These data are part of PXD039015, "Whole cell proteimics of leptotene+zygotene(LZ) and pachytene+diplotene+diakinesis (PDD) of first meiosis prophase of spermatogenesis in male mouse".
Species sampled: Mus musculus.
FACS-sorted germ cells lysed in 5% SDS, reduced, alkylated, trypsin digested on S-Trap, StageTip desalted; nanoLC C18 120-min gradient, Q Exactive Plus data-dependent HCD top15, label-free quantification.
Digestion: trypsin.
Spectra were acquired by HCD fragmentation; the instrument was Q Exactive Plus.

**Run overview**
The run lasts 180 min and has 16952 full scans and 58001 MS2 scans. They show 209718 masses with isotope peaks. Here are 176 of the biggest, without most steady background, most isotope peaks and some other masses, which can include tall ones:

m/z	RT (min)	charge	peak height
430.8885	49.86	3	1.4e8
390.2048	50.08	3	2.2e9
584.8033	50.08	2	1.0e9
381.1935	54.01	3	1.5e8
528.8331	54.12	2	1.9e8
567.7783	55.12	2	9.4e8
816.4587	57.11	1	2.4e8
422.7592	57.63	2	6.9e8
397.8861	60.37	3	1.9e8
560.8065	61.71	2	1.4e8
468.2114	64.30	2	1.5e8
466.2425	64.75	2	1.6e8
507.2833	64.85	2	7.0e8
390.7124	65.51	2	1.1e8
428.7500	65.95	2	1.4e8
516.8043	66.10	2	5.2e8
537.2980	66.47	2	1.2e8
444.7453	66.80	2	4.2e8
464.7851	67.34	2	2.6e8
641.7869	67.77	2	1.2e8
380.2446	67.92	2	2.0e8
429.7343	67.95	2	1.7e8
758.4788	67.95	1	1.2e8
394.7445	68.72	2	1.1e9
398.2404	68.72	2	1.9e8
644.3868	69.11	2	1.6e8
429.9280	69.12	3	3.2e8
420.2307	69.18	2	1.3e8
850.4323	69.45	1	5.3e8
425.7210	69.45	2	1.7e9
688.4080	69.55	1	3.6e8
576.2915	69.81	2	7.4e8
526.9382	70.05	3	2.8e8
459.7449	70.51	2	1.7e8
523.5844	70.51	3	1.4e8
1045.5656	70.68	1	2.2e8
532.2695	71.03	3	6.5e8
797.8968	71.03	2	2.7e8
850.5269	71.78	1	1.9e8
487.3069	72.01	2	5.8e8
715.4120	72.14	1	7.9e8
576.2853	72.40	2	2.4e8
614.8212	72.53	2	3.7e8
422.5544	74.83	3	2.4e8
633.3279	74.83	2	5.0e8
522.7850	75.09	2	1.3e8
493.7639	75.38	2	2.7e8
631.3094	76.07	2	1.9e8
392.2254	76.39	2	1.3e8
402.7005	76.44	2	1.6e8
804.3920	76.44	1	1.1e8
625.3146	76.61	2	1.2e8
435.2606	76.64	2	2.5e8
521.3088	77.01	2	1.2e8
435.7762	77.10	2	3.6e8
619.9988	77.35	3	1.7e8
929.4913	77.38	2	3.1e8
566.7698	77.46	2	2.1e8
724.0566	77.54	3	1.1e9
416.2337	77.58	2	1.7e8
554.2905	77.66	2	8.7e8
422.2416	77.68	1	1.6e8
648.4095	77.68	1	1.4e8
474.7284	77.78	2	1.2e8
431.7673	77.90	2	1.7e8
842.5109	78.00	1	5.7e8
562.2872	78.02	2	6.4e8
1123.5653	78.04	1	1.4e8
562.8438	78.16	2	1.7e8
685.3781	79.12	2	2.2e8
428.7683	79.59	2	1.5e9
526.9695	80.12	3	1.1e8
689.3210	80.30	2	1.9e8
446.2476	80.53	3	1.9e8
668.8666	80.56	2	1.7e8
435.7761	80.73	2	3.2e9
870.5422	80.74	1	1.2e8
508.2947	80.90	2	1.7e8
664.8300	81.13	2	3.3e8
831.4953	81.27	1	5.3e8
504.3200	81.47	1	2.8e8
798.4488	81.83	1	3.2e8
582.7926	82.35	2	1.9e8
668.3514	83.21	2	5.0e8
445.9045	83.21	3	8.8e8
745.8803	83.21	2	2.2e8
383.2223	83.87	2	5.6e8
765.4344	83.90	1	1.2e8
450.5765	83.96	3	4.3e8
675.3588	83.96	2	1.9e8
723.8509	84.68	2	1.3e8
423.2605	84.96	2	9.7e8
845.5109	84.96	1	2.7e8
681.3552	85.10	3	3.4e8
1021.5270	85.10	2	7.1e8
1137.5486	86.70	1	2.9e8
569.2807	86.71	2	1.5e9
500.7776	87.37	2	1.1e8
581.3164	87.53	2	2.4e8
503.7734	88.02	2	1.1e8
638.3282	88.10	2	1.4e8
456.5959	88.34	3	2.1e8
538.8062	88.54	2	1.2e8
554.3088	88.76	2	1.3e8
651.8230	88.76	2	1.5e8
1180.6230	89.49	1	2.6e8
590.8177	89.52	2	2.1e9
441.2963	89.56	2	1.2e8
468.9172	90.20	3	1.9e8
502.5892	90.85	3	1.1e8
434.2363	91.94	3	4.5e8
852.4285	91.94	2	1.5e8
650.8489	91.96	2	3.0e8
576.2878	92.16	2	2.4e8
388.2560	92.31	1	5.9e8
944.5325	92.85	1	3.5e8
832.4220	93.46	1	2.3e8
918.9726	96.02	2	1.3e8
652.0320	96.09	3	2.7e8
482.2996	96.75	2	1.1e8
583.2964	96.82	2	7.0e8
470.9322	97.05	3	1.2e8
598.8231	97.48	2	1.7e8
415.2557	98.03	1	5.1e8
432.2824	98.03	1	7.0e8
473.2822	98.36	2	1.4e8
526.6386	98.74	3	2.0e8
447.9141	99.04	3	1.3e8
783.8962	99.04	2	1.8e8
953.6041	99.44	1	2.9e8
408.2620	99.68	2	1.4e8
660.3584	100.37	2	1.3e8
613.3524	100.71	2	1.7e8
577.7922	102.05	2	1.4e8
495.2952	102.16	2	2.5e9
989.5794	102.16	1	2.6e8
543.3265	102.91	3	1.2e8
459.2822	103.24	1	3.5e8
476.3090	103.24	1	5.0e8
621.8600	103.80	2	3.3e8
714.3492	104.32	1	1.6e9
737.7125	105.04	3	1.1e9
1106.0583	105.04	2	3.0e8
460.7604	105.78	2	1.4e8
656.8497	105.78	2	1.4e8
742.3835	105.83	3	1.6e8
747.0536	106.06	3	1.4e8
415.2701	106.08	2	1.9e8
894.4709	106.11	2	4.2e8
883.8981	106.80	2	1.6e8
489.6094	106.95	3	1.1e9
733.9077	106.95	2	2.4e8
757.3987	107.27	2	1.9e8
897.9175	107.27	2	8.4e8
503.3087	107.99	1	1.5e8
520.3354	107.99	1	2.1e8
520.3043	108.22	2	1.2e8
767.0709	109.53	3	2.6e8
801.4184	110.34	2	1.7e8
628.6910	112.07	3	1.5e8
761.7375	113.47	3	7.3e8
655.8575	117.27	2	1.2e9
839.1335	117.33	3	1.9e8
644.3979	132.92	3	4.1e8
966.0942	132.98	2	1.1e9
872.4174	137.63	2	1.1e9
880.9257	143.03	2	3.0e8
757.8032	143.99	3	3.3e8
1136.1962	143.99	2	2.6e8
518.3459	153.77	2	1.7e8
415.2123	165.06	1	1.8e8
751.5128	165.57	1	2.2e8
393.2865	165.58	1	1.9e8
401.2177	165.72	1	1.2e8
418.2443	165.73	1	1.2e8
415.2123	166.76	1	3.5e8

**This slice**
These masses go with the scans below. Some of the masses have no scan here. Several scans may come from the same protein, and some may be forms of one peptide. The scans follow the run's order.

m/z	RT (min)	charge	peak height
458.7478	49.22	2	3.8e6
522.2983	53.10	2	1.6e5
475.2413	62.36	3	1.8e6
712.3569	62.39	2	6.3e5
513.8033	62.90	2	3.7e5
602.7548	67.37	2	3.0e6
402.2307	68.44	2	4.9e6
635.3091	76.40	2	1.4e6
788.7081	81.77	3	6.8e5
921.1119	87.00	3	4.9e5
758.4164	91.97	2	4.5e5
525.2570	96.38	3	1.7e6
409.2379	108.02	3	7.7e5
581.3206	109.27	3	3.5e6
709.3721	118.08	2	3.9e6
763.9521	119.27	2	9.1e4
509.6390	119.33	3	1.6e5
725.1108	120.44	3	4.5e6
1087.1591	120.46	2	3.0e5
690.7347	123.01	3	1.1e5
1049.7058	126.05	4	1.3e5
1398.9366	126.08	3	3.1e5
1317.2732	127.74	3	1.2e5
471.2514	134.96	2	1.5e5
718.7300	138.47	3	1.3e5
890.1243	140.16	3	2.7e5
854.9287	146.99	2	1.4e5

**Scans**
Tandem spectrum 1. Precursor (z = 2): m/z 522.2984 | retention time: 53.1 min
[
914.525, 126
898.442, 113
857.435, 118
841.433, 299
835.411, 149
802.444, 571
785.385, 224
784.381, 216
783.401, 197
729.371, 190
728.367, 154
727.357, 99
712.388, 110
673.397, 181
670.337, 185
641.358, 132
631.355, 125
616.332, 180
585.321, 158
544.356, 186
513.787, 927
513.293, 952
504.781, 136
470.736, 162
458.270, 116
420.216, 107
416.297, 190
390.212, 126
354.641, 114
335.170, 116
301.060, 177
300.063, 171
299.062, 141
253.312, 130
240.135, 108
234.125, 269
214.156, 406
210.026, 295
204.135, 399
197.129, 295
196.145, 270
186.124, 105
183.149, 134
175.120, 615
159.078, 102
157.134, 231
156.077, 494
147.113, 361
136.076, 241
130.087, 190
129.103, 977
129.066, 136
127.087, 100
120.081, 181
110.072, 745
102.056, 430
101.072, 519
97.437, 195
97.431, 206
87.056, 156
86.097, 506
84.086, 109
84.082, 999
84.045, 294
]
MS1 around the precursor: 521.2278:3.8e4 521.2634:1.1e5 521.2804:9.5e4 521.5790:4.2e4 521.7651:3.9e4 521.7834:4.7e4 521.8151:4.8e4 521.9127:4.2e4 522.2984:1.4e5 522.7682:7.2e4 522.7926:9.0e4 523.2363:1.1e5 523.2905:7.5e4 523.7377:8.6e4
Identified fragments:
175.12  y1
416.30  y3
544.36  y4
673.40  y5
802.44  y6
458.27  y7++
101.07  a1
214.16  a2
513.29  prec-H2O++
513.79  prec-NH3++
84.05  immonium E-H2O
84.08  immonium K-NH3
86.10  immonium L/I
102.06  immonium E
Candidate sequences:
1) QIEEQIKR | almost certain
Source protein: Striatin-4 (Strn4, P58404)

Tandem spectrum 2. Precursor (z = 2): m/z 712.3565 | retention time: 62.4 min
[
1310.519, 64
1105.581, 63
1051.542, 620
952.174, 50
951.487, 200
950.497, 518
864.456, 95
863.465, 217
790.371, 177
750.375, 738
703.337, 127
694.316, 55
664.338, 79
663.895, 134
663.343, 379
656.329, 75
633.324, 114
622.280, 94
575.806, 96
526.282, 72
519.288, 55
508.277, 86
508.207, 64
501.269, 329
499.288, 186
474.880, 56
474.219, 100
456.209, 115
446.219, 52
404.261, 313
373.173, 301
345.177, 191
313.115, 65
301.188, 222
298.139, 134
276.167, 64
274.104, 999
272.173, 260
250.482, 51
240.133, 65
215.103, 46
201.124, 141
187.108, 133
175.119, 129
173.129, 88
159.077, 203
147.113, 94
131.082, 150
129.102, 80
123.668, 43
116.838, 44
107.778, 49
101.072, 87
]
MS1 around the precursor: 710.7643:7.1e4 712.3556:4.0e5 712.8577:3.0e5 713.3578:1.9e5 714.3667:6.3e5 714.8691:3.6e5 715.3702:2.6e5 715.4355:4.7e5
Identified fragments:
147.11  y1
404.26  y3
519.29  y4
663.34  y6
750.38  y7
863.47  y8
950.50  y9
1051.54  y10
526.28  y10++
575.81  y11++
633.32  y12++
159.08  b2
274.10  b3
373.17  b4
474.22  b5
129.10  y1-H2O
456.21  b5-H2O
656.33  b7-H2O
131.08  a2
345.18  a4
173.13  internal-VT-CO
187.11  internal-DV-CO
201.12  internal-VT
215.10  internal-DV
Candidate sequences:
1) SADVTSLSGSDTRK | almost certain
Source protein: Phosphatidylinositol 4-phosphate 3-kinase C2 domain-containing subunit alpha (Pik3c2a, Q61194)

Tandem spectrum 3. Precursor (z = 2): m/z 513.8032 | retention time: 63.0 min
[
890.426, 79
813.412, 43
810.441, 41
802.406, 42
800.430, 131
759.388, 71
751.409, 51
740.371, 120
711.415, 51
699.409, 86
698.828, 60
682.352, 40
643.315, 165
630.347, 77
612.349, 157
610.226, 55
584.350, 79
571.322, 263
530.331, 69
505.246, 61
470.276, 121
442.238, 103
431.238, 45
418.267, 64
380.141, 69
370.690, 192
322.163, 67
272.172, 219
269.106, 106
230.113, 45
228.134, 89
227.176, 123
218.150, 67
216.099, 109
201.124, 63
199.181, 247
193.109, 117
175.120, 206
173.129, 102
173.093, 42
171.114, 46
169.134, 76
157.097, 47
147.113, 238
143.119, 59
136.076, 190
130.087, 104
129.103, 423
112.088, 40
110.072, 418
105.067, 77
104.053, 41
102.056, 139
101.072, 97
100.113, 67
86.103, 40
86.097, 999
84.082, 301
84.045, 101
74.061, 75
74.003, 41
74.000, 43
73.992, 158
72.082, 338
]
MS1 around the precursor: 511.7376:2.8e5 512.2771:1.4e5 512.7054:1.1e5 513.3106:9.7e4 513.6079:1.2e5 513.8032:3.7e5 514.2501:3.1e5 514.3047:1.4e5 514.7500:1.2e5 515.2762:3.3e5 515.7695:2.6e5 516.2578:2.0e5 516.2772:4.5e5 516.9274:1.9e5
Identified fragments:
147.11  y1
218.15  y2
571.32  y5
800.43  y7
227.18  b2
129.10  y1-H2O
130.09  y1-NH3
201.12  y2-NH3
682.35  y6-NH3
199.18  a2
74.06  immonium T
84.05  immonium Q-NH3
84.08  immonium K-NH3
86.10  immonium L/I
101.07  immonium Q
Candidate sequences:
1) LLTQPQQAK | highly likely
Source protein: Ankyrin repeat and BTB/POZ domain-containing protein 2 (Abtb2, Q7TQI7)
Looks chimeric with: HMEPDLSAK, charge 2, m/z 514.25; its peaks: b2 269.11, y4 418.27, b5 610.23, y6 630.35, y7 759.39, y8 890.43

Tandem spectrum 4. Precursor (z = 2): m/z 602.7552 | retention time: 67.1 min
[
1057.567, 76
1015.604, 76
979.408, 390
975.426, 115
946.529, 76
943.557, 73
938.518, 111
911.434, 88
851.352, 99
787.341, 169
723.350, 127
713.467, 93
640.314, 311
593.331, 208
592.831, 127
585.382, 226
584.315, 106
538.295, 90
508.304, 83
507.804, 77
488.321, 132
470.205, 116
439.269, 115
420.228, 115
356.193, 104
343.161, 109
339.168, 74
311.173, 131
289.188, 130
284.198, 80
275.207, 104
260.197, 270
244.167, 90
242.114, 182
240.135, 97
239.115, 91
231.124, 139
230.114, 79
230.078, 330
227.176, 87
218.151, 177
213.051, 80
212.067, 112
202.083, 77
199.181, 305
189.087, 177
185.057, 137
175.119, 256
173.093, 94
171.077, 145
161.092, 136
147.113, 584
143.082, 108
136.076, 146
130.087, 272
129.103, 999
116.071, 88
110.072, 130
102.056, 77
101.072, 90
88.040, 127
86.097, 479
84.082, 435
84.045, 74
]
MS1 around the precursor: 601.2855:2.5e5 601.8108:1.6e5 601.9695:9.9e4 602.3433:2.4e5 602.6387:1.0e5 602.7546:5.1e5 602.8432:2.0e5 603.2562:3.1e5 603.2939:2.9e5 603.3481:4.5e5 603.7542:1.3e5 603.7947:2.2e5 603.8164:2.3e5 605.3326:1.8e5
Identified fragments:
147.11  y1
218.15  y2
289.19  y3
420.23  y4
640.31  y6
975.43  y9
230.08  b2
129.10  y1-H2O
130.09  y1-NH3
723.35  y7-CH4SO
911.43  y9-CH4SO
212.07  b2-H2O
213.05  b2-NH3
88.04  a1
202.08  a2
84.08  immonium K-NH3
136.08  immonium Y
Candidate sequences:
1) DNSTM(ox)GYMAAK | almost certain
Source protein: Heat shock protein HSP 90-alpha (Hsp90aa1, P07901)

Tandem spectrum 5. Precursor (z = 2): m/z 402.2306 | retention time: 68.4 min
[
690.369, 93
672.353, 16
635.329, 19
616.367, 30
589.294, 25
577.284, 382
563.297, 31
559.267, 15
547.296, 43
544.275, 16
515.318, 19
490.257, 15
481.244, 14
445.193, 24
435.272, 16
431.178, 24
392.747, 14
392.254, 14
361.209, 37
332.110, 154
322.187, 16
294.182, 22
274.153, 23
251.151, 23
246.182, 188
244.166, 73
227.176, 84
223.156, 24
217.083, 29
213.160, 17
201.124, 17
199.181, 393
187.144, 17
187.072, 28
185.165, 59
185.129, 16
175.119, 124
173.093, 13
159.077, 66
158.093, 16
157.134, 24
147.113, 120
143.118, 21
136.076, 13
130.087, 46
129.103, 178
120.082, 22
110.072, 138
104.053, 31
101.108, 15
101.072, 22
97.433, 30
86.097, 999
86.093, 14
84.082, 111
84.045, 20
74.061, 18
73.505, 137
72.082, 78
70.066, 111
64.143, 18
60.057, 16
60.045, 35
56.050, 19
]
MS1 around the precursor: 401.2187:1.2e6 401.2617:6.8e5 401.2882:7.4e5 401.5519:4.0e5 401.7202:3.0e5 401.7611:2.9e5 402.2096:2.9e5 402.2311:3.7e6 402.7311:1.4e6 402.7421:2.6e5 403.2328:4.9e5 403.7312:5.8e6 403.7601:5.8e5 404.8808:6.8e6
Identified fragments:
147.11  y1
246.18  y2
361.21  y3
577.28  y5
690.37  y6
227.18  b2
129.10  y1-H2O
130.09  y1-NH3
672.35  y6-H2O
199.18  a2
201.12  internal-IS
217.08  internal-SE
332.11  internal-SED
431.18  internal-SEDV
445.19  internal-ISED
60.05  immonium S
72.08  immonium V
84.05  immonium E-H2O
84.08  immonium K-NH3
86.10  immonium L/I
101.11  immonium K
Candidate sequences:
1) LISEDVK | more likely than not
2) LLSEDVK | less likely
Source protein: Tyrosine-protein phosphatase non-receptor type 1 (Ptpn1, P35821) (or a close relative)

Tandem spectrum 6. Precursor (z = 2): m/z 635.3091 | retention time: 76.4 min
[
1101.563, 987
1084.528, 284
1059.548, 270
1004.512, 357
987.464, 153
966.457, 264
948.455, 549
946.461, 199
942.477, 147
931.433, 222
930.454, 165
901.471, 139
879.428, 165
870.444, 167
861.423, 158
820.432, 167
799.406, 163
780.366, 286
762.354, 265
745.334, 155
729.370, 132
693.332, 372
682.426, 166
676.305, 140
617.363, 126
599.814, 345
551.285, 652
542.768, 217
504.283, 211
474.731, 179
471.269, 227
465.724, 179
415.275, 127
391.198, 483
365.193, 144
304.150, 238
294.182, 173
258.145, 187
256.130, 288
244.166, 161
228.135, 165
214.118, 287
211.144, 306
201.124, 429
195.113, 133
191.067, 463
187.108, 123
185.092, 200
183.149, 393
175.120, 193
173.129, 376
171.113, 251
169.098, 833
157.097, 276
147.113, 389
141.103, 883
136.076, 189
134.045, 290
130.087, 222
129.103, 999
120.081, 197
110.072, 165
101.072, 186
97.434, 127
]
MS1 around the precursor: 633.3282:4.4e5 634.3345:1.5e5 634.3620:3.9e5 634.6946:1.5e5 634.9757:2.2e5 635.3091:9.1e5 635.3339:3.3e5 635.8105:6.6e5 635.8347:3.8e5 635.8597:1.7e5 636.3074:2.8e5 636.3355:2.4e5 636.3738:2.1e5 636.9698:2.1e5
Identified fragments:
134.05  y1
191.07  y2
304.15  y3
365.19  b3
693.33  b6
780.37  b7
879.43  b8
966.46  b9
987.46  y10-NH3
676.31  b6-NH3
762.35  b7-H2O
861.42  b8-H2O
948.46  b9-H2O
474.73  b9-H2O++
101.07  a1
258.15  internal-ASV
110.07  immonium H
Candidate sequences:
1) QHVQEASVSLGD | almost certain
Source protein: Exosome complex component RRP41 (Exosc4, Q921I9)

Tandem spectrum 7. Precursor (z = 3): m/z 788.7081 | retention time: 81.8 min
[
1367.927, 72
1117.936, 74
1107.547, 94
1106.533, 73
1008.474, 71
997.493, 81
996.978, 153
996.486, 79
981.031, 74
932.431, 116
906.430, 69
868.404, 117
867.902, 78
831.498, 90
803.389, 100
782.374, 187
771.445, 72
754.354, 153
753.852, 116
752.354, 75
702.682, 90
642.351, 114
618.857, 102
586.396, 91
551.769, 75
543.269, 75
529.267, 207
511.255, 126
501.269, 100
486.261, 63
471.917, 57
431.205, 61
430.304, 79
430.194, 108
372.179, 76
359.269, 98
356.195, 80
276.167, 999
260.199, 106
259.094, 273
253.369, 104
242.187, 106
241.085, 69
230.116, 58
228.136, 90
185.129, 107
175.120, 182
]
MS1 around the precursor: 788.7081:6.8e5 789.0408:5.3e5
Identified fragments:
175.12  y1
276.17  y2
551.77  y9++
753.85  y12++
803.39  y13++
867.90  y14++
932.43  y15++
996.49  y16++
259.09  b2
372.18  b3
241.09  b2-H2O
782.37  prec-H2O+++
242.19  internal-IK
486.26  internal-KEEV
754.35  y12++ isotope
868.40  y14++ isotope
Candidate sequences:
1) EEIKEEVFQEPAEEERDTR at M+1 | almost certain
Source protein: RNA-binding protein 27 (Rbm27, Q5SFM8)

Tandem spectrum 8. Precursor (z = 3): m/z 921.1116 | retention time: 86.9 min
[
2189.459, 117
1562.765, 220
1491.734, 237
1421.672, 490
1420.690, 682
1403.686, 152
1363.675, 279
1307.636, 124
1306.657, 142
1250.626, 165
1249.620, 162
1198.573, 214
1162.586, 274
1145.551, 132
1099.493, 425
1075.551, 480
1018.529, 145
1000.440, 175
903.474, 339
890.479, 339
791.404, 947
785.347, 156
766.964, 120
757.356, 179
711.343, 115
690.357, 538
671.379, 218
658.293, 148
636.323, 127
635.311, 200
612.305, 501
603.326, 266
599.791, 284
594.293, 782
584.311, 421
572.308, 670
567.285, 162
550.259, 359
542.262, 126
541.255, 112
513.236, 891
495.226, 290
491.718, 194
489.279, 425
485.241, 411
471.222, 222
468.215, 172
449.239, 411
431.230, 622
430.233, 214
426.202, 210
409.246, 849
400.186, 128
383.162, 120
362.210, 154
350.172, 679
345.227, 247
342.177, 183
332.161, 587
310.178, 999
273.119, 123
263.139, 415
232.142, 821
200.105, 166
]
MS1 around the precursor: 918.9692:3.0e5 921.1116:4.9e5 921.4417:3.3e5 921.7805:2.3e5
Identified fragments:
232.14  y2
345.23  y3
489.28  y5
603.33  y6
690.36  y7
791.40  y8
890.48  y9
1018.53  y10
1075.55  y11
1162.59  y12
1249.62  y13
1306.66  y14
1363.68  y15
1420.69  y16
1491.73  y17
1562.77  y18
1145.55  y27++
342.18  b4
471.22  b5
542.26  b6
785.35  b9
1000.44  b12
1099.49  b13
1198.57  b14
1403.69  y16-NH3
757.36  a9
200.11  internal-AAG
273.12  internal-SGQ
400.19  internal-AAQE
1250.63  y13 isotope
Candidate sequences:
1) AAAQEADGAGSAVVAAGGGSSGQVTSNGSIGR at M+1 | almost certain
Source protein: Putative lipid scramblase CLPTM1 (Clptm1, Q8VBZ3)

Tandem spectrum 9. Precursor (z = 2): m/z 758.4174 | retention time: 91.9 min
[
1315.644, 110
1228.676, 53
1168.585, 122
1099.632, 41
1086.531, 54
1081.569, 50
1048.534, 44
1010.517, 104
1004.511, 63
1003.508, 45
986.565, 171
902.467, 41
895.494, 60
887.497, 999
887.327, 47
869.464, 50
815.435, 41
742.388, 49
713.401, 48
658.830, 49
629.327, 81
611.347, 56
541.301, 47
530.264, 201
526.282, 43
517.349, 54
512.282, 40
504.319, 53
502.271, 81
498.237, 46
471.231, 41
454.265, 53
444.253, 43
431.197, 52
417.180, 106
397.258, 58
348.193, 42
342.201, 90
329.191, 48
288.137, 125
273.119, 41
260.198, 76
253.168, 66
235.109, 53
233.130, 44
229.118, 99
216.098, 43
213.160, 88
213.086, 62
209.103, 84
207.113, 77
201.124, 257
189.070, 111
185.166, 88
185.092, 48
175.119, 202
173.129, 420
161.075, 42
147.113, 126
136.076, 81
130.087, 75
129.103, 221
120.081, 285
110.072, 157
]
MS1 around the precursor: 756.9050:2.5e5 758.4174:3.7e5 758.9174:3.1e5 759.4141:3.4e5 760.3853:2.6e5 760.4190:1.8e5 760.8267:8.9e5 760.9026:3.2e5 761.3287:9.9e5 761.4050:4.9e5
Identified fragments:
147.11  y1
517.35  y4
887.50  y8
444.25  y8++
986.57  y9
1228.68  y11
189.07  b2
288.14  b3
417.18  b4
530.26  b5
629.33  b6
129.10  y1-H2O
130.09  y1-NH3
161.08  a2
502.27  a5
342.20  internal-VEL
Candidate sequences:
1) GMVELVPASDTLRK | almost certain
Source protein: Phosphatidylinositol 4-phosphate 3-kinase C2 domain-containing subunit alpha (Pik3c2a, Q61194)

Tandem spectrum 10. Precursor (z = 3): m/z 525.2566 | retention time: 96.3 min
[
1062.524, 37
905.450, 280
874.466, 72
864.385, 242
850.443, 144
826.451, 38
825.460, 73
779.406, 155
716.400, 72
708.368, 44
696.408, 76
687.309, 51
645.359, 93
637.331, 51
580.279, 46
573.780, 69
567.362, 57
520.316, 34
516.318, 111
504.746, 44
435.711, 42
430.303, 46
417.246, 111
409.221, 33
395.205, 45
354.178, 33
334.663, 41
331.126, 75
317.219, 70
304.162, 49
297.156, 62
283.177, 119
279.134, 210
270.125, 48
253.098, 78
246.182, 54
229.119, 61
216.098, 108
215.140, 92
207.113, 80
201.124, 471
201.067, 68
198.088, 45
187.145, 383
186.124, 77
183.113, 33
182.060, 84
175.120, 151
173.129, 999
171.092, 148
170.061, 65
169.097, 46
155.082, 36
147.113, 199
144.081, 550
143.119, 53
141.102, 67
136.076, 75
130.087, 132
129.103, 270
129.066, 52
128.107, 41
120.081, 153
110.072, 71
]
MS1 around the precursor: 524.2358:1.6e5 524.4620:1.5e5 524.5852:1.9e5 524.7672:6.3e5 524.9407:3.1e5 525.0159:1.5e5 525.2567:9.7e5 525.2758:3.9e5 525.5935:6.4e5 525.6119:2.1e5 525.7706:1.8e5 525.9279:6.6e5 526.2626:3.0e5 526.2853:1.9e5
Identified fragments:
147.11  y1
246.18  y2
317.22  y3
430.30  y4
567.36  y5
696.41  y6
201.12  b2
129.10  y1-H2O
130.09  y1-NH3
183.11  b2-H2O
173.13  a2
331.13  internal-TND
110.07  immonium H
Candidate sequences:
1) SLTNDW(diox)EEHLAVK | highly likely
Source protein: Heat shock protein HSP 90-alpha (Hsp90aa1, P07901)

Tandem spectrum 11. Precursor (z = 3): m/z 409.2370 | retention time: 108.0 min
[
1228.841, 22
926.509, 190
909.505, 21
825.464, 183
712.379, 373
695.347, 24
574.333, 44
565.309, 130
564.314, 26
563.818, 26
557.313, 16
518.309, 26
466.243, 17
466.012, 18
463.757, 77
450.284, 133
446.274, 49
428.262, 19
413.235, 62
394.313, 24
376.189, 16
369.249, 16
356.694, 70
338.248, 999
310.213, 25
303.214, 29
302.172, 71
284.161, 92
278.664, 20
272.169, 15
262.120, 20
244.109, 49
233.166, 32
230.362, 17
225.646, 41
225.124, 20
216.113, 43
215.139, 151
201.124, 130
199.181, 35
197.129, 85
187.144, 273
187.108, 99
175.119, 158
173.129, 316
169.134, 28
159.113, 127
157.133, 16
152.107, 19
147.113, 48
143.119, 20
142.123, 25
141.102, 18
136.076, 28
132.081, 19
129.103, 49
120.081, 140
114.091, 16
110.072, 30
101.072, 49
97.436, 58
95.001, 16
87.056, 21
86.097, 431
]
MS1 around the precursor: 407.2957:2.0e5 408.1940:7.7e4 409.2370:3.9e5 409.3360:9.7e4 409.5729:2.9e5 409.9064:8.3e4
Identified fragments:
175.12  y1
303.21  y2
450.28  y3
225.65  y3++
565.31  y4
712.38  y5
356.69  y5++
825.46  y6
413.24  y6++
926.51  y7
463.76  y7++
563.82  y9++
187.11  b2
695.35  y5-NH3
159.11  a2
173.13  internal-SL-CO
187.14  internal-LT-CO
197.13  internal-LT-H2O
201.12  internal-SL
215.14  internal-LT
284.16  internal-SLT-H2O
302.17  internal-SLT
376.19  internal-LFD
86.10  immonium L/I
120.08  immonium F
Candidate sequences:
1) VSLTLFDFKR | almost certain
Source protein: Phosphatidylinositol 4-phosphate 3-kinase C2 domain-containing subunit alpha (Pik3c2a, Q61194)

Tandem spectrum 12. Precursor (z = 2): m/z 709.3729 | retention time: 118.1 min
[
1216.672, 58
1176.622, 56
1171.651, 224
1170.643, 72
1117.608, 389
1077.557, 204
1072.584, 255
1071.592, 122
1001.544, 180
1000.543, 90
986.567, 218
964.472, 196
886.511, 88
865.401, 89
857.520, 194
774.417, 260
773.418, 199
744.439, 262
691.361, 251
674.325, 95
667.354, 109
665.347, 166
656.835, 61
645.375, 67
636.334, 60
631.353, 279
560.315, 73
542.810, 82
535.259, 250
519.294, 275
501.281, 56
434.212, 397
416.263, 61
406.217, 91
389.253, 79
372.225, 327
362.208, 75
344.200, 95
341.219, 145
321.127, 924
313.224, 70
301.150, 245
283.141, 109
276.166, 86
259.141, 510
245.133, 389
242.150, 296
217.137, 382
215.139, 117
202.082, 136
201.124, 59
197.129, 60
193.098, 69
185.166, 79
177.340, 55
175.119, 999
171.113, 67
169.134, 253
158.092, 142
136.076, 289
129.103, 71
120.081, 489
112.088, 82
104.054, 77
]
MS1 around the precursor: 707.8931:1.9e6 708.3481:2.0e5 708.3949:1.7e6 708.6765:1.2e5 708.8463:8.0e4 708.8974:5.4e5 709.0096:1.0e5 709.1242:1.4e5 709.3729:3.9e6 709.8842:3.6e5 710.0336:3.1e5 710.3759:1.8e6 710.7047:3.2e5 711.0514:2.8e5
Identified fragments:
175.12  y1
389.25  y3
560.32  y5
631.35  y6
744.44  y7
857.52  y8
986.57  y9
1117.61  y10
1216.67  y11
202.08  b2
301.15  b3
674.33  b6
158.09  y1-NH3
372.23  y3-NH3
283.14  b3-H2O
104.05  immonium M
112.09  immonium R-NH3
Candidate sequences:
1) NSVMELIANGTLR | highly likely
Source protein: Exportin-5 (Xpo5, Q924C1)
Looks chimeric with: GALVIVNDLGGDFK, charge 2, m/z 709.39; its peaks: b3 242.15, b4 341.22, y6 636.33, y8 865.40, y9 964.47, y10 1077.56, y11 1176.62

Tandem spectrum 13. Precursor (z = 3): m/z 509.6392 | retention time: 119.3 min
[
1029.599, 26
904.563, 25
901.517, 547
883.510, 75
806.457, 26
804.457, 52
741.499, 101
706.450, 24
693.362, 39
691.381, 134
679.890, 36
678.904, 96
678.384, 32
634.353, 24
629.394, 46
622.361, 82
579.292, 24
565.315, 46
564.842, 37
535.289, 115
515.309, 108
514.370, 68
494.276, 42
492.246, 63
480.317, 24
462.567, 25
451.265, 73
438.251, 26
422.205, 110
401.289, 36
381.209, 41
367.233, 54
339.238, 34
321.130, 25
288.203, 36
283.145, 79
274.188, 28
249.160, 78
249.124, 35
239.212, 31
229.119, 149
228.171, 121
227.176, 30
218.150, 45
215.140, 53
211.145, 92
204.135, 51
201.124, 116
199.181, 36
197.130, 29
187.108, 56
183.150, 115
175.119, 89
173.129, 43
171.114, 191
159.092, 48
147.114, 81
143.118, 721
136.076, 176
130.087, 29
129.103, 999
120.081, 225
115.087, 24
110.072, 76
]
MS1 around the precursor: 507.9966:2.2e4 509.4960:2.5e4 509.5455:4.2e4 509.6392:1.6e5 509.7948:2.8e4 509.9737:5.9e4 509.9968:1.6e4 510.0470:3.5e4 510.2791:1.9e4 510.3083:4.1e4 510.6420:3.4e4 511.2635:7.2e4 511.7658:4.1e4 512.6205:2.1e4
Identified fragments:
147.11  y1
204.14  y2
422.21  y3
535.29  y4
634.35  y5
691.38  y6
804.46  y7
901.52  y8
451.27  y8++
1029.60  y9
515.31  y9++
564.84  y10++
622.36  y11++
678.90  y12++
171.11  b2
129.10  y1-H2O
130.09  y1-NH3
187.11  y2-NH3
381.21  b4-H2O
143.12  a2
183.15  internal-PL-CO
199.18  internal-LI-CO
201.12  internal-ID-CO
211.15  internal-PL
227.18  internal-LI
228.17  internal-VK
229.12  internal-ID
339.24  internal-KPL
367.23  internal-PLGV
480.32  internal-PLGVI
159.09  immonium W
Candidate sequences:
1) GLIDVKPLGVIW(diox)GK | highly likely
Source protein: Ubiquitin-like domain-containing CTD phosphatase 1 (Ublcp1, Q8BGR9)

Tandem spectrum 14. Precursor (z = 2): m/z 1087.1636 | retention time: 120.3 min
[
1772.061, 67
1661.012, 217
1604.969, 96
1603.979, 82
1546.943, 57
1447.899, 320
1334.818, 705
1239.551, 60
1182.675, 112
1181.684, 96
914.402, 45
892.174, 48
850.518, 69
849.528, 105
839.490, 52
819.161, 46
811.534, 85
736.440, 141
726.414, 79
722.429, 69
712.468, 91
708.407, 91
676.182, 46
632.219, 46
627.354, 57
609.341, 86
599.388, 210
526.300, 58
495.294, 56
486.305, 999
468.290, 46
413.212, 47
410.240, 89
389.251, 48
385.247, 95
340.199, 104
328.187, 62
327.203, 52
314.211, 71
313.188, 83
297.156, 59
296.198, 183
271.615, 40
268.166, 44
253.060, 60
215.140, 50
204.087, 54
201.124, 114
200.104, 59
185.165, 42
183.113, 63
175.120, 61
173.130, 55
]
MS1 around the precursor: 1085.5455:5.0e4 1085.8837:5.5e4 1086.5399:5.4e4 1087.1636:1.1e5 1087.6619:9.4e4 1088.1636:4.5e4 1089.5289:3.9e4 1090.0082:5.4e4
Identified fragments:
175.12  y1
201.12  b2
314.21  b3
385.25  b4
486.31  b5
599.39  b6
712.47  b7
722.43  y13-H2O++
1772.06  y16-NH3
183.11  b2-H2O
296.20  b3-H2O
468.29  b5-H2O
173.13  a2
Candidate sequences:
1) SLIATILYLITSIVVLVEGR | highly likely
Source protein: Proteolipid protein 2 (Plp2, Q9R1Q7)

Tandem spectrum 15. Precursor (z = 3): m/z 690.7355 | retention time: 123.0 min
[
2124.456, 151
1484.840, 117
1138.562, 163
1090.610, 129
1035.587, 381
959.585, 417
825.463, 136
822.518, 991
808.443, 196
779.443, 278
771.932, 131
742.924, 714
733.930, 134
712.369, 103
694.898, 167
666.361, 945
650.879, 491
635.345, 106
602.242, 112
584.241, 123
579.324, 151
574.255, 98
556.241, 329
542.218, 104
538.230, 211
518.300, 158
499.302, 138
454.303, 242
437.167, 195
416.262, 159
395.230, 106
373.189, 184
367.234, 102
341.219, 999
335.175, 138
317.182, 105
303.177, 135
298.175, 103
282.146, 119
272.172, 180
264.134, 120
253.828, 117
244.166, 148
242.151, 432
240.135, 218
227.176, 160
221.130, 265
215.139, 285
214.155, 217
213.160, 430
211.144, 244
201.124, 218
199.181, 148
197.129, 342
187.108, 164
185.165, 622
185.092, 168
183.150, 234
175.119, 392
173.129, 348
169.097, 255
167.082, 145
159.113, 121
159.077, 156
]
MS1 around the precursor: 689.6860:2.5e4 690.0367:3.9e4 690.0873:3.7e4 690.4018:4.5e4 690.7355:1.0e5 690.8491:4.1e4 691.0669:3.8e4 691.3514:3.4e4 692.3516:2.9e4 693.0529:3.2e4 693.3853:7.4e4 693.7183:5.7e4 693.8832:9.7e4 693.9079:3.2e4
Identified fragments:
175.12  y1
272.17  y2
499.30  y4
822.52  y7
959.59  y8
1090.61  y9
650.88  y11++
1484.84  y13
742.92  y13++
808.44  y14++
213.16  b2
341.22  b3
454.30  b4
185.17  a2
264.13  internal-PSP-H2O
282.15  internal-PSP
298.18  internal-SPI
373.19  internal-QLM
395.23  internal-PSPI
Candidate sequences:
1) VIQLMPSPIMHPLILNPR at M+1 | highly likely

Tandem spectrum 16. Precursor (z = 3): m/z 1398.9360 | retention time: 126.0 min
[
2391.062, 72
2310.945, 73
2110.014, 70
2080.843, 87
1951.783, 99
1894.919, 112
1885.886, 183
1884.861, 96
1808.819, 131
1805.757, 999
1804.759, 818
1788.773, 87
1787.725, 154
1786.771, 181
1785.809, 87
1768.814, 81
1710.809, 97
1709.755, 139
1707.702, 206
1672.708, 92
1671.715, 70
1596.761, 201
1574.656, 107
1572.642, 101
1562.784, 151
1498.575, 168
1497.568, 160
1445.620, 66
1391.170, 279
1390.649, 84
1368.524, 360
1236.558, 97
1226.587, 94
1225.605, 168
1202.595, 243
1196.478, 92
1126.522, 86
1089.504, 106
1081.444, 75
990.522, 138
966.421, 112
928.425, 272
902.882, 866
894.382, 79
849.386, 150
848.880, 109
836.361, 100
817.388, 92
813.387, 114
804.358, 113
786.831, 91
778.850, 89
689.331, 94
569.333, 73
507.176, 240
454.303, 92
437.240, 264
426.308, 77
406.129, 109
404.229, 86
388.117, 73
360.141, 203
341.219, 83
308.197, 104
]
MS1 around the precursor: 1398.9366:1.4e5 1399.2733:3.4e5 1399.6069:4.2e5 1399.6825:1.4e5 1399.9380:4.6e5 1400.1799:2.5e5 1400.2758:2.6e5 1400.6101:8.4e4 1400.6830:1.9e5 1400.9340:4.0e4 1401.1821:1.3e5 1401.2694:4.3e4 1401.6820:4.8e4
Identified fragments:
966.42  y8
1081.44  y9
1196.48  y10
1368.52  y12
1497.57  y13
1707.70  y15
1804.76  y16
902.88  y16++
1951.78  y17
2080.84  y18
2310.95  y20
341.22  b4
454.30  b5
569.33  b6
928.43  b9
1126.52  b11
1225.61  b12
1785.81  b18
1884.86  b19
2391.06  b23
1787.73  y16-NH3
426.31  a5
308.20  internal-PPL
360.14  internal-TEE
388.12  internal-EEM(ox)-H2O
406.13  internal-EEM(ox)
437.24  internal-PPLE
507.18  internal-TEEM(ox)
1498.58  y13 isotope
1805.76  y16 isotope
Candidate sequences:
1) LGLGIDEDDPTVDDTSAAVTEEM(ox)PPLEGDDDTSRMEEVD | highly likely
Source protein: Heat shock protein HSP 90-alpha (Hsp90aa1, P07901)

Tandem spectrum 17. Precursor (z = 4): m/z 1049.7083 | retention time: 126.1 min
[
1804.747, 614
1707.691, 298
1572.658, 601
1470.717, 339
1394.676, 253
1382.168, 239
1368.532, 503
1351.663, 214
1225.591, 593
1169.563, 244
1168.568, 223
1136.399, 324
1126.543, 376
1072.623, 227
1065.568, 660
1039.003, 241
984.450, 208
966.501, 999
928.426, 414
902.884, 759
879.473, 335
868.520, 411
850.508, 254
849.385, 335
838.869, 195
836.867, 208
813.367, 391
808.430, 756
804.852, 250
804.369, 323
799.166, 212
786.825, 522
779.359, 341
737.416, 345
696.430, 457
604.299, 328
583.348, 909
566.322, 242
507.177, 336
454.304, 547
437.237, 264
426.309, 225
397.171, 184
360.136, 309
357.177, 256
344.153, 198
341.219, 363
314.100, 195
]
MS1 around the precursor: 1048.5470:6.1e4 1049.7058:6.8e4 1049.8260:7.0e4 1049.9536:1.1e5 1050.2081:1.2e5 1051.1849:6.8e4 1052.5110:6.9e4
Identified fragments:
1368.53  y12
1707.69  y15
1804.75  y16
902.88  y16++
341.22  b4
454.30  b5
928.43  b9
1126.54  b11
1225.59  b12
426.31  a5
437.24  internal-PPLE
507.18  internal-TEEM(ox)
Candidate sequences:
1) LGLGIDEDDPTVDDTSAAVTEEM(ox)PPLEGDDDTSRMEEVD at M+1 | about even
Source protein: Heat shock protein HSP 90-alpha (Hsp90aa1, P07901), if the peptide is right

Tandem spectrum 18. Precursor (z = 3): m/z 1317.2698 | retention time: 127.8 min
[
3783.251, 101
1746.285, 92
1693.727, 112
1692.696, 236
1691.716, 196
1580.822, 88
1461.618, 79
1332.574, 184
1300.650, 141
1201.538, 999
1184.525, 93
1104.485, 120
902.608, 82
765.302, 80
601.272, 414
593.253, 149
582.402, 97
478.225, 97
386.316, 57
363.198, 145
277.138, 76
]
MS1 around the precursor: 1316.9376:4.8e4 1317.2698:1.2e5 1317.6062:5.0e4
Identified fragments:
363.20  y3
478.23  y4
593.25  y5
765.30  y7
1104.49  y10
1201.54  y11
601.27  y11++
1332.57  y12
1461.62  y13
1691.72  y15
1300.65  b12
1184.53  y11-NH3
Candidate sequences:
1) MIKLGLGIDEDDPTVDDTSAAVTEEMPPLEGDDDTSR at M+2 | highly likely
Source protein: Heat shock protein HSP 90-alpha (Hsp90aa1, P07901)

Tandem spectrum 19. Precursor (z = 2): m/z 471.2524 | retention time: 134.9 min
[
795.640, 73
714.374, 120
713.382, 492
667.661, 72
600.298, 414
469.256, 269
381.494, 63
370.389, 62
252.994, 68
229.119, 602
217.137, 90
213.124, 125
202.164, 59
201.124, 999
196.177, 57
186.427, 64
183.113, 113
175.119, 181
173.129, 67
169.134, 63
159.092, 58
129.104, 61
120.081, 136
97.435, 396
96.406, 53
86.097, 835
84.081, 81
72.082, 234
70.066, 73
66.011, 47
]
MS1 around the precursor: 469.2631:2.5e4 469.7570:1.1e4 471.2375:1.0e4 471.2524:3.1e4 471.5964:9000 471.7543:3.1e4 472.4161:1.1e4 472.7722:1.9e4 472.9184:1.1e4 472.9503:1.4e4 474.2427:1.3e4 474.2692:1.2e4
Identified fragments:
175.12  y1
469.26  y3
600.30  y4
713.38  y5
229.12  b2
201.12  a2
86.10  immonium L/I
120.08  immonium F
Candidate sequences:
1) DLLMFFR | almost certain
Source protein: Centromere protein P (Cenpp, Q9CZ92)

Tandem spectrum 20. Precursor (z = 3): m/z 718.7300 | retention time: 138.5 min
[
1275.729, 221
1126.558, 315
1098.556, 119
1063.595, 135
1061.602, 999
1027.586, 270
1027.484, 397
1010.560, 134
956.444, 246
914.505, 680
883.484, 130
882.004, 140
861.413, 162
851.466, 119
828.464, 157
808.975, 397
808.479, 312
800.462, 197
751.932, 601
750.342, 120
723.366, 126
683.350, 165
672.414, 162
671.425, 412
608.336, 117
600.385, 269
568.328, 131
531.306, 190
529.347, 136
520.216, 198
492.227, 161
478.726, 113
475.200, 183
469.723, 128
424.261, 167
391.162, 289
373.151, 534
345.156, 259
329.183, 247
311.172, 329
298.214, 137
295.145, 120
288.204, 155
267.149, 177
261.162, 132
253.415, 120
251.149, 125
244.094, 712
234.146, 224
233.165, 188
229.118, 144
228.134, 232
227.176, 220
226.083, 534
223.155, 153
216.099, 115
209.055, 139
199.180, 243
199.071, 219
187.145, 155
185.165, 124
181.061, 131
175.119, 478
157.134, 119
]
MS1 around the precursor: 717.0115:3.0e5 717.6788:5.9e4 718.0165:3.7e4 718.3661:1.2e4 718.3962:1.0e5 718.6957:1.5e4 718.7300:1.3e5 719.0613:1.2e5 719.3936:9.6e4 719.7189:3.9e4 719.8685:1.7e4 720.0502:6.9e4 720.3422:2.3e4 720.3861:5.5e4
Identified fragments:
234.15  y2
608.34  y5
723.37  y6
851.47  y7
1061.60  y9
531.31  y9++
1275.73  y11
751.93  y14++
808.48  y15++
882.00  y16++
244.09  b2
391.16  b3
226.08  b2-H2O
373.15  b3-H2O
520.22  b4-H2O
861.41  b8-NH3
216.10  a2
228.13  internal-LGG
329.18  internal-GGIT
808.98  y15++ isotope
Candidate sequences:
1) ENFFLGGITLPLKDFNLSK at M+1 | almost certain
Source protein: Phosphatidylinositol 4-phosphate 3-kinase C2 domain-containing subunit alpha (Pik3c2a, Q61194)

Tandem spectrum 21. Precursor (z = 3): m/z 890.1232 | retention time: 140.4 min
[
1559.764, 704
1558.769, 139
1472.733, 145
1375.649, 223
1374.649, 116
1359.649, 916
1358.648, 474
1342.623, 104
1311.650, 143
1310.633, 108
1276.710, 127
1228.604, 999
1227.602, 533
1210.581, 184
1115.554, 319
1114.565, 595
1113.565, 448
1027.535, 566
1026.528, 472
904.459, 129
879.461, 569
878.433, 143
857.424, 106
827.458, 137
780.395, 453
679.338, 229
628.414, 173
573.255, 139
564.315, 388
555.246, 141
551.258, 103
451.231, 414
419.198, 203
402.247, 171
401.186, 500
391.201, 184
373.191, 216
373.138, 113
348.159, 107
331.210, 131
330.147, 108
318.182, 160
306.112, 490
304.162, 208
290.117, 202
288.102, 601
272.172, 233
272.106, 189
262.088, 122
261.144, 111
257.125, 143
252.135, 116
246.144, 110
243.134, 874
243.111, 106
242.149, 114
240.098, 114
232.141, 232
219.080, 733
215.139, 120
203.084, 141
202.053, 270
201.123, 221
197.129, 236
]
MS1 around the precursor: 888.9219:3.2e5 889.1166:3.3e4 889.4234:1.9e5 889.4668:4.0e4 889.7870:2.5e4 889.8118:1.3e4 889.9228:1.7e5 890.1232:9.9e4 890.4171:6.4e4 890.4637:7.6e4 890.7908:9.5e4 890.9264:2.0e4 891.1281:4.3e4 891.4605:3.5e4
Identified fragments:
261.14  y2
373.14  b4
573.26  b6
243.13  y2-H2O
240.10  b3-H2O
555.25  b6-H2O
Candidate sequences:
1) AGEDTVTGTLQASASSIHALQQQLEL | about even
Source protein: Ubiquitin-conjugating enzyme E2 variant 3 (Uevld, Q3U1V6), if the peptide is right
Looks chimeric with: AM(ox)SIMNSFVTDIFER, charge 2, m/z 888.92; its peaks: b2 219.08, y2 304.16, b3 306.11, b4 419.20, y3 451.23, y4 564.32, y5 679.34, y7 879.46, y8 1026.53, y10 1227.60, y11 1358.65

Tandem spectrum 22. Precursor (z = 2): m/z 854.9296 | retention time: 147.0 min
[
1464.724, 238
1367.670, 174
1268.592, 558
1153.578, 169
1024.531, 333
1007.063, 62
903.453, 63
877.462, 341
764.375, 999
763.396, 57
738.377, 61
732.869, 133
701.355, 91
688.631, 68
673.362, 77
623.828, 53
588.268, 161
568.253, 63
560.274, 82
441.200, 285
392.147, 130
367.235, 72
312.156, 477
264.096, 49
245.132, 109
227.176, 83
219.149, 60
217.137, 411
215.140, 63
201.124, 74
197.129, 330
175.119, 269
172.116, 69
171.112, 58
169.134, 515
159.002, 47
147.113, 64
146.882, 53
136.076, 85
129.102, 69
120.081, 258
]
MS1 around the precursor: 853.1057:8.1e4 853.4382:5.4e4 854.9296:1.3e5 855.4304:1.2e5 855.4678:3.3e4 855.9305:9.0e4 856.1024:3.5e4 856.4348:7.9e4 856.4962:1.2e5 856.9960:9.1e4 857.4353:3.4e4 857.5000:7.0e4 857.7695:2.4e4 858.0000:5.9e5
Identified fragments:
175.12  y1
568.25  y4
764.38  y6
877.46  y7
1024.53  y8
1153.58  y9
1268.59  y10
1367.67  y11
1464.72  y12
732.87  y12++
245.13  b2
217.14  a2
169.13  internal-PV-CO
197.13  internal-PV
312.16  internal-PVD
392.15  internal-DEF
441.20  internal-PVDE
588.27  internal-PVDEF
701.36  internal-PVDEFL
120.08  immonium F
Candidate sequences:
1) MLPVDEFLPVMFDR | almost certain
Source protein: Inactive glycosyltransferase 25 family member 3 (Cercam, A3KGW5)

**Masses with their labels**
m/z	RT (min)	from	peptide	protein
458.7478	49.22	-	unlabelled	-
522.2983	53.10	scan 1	QIEEQIKR	Strn4
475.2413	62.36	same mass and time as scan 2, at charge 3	SADVTSLSGSDTRK	Pik3c2a
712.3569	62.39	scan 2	SADVTSLSGSDTRK	Pik3c2a
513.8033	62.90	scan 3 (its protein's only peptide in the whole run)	LLTQPQQAK	Abtb2 (rests on one peptide)
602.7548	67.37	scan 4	DNSTM(ox)GYMAAK	Hsp90aa1
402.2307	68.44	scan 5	LISEDVK (I or L uncertain)	Ptpn1 (or a close relative)
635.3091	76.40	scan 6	QHVQEASVSLGD	Exosc4
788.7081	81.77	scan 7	EEIKEEVFQEPAEEERDTR at M+1	Rbm27
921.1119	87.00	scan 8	AAAQEADGAGSAVVAAGGGSSGQVTSNGSIGR at M+1	Clptm1
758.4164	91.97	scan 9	GMVELVPASDTLRK	Pik3c2a
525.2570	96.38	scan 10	SLTNDW(diox)EEHLAVK	Hsp90aa1
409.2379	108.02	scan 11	VSLTLFDFKR	Pik3c2a
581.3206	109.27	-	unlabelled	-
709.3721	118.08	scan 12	NSVMELIANGTLR	Xpo5
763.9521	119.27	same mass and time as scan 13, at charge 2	GLIDVKPLGVIW(diox)GK	Ublcp1
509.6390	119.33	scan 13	GLIDVKPLGVIW(diox)GK	Ublcp1
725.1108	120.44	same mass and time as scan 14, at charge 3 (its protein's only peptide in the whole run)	SLIATILYLITSIVVLVEGR	Plp2 (rests on one peptide)
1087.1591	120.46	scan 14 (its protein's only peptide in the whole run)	SLIATILYLITSIVVLVEGR	Plp2 (rests on one peptide)
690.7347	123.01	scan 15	VIQLMPSPIMHPLILNPR at M+1	-
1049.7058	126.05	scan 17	LGLGIDEDDPTVDDTSAAVTEEM(ox)PPLEGDDDTSRMEEVD at M+1 (uncertain)	Hsp90aa1, if the peptide is right
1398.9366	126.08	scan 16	LGLGIDEDDPTVDDTSAAVTEEM(ox)PPLEGDDDTSRMEEVD	Hsp90aa1
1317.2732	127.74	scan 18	MIKLGLGIDEDDPTVDDTSAAVTEEMPPLEGDDDTSR at M+2	Hsp90aa1
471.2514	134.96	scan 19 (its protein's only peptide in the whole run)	DLLMFFR	Cenpp (rests on one peptide)
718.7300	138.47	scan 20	ENFFLGGITLPLKDFNLSK at M+1	Pik3c2a
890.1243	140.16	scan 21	AGEDTVTGTLQASASSIHALQQQLEL (uncertain)	Uevld, if the peptide is right
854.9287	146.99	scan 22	MLPVDEFLPVMFDR	Cercam

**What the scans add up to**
- Scans 2, 9, 11 and 20: 4 peptides of Phosphatidylinositol 4-phosphate 3-kinase C2 domain-containing subunit alpha (Pik3c2a, Q61194). These scans cover residues 615-628, 791-800, 1182-1195 and 1654-1672 of its 1686 residues.
- Scans 4, 10, 16 and 18: 4 peptides of Heat shock protein HSP 90-alpha (Hsp90aa1, P07901). These scans cover residues 316-328, 622-632 and 692-733 of its 733 residues. Scan 17 may belong here too.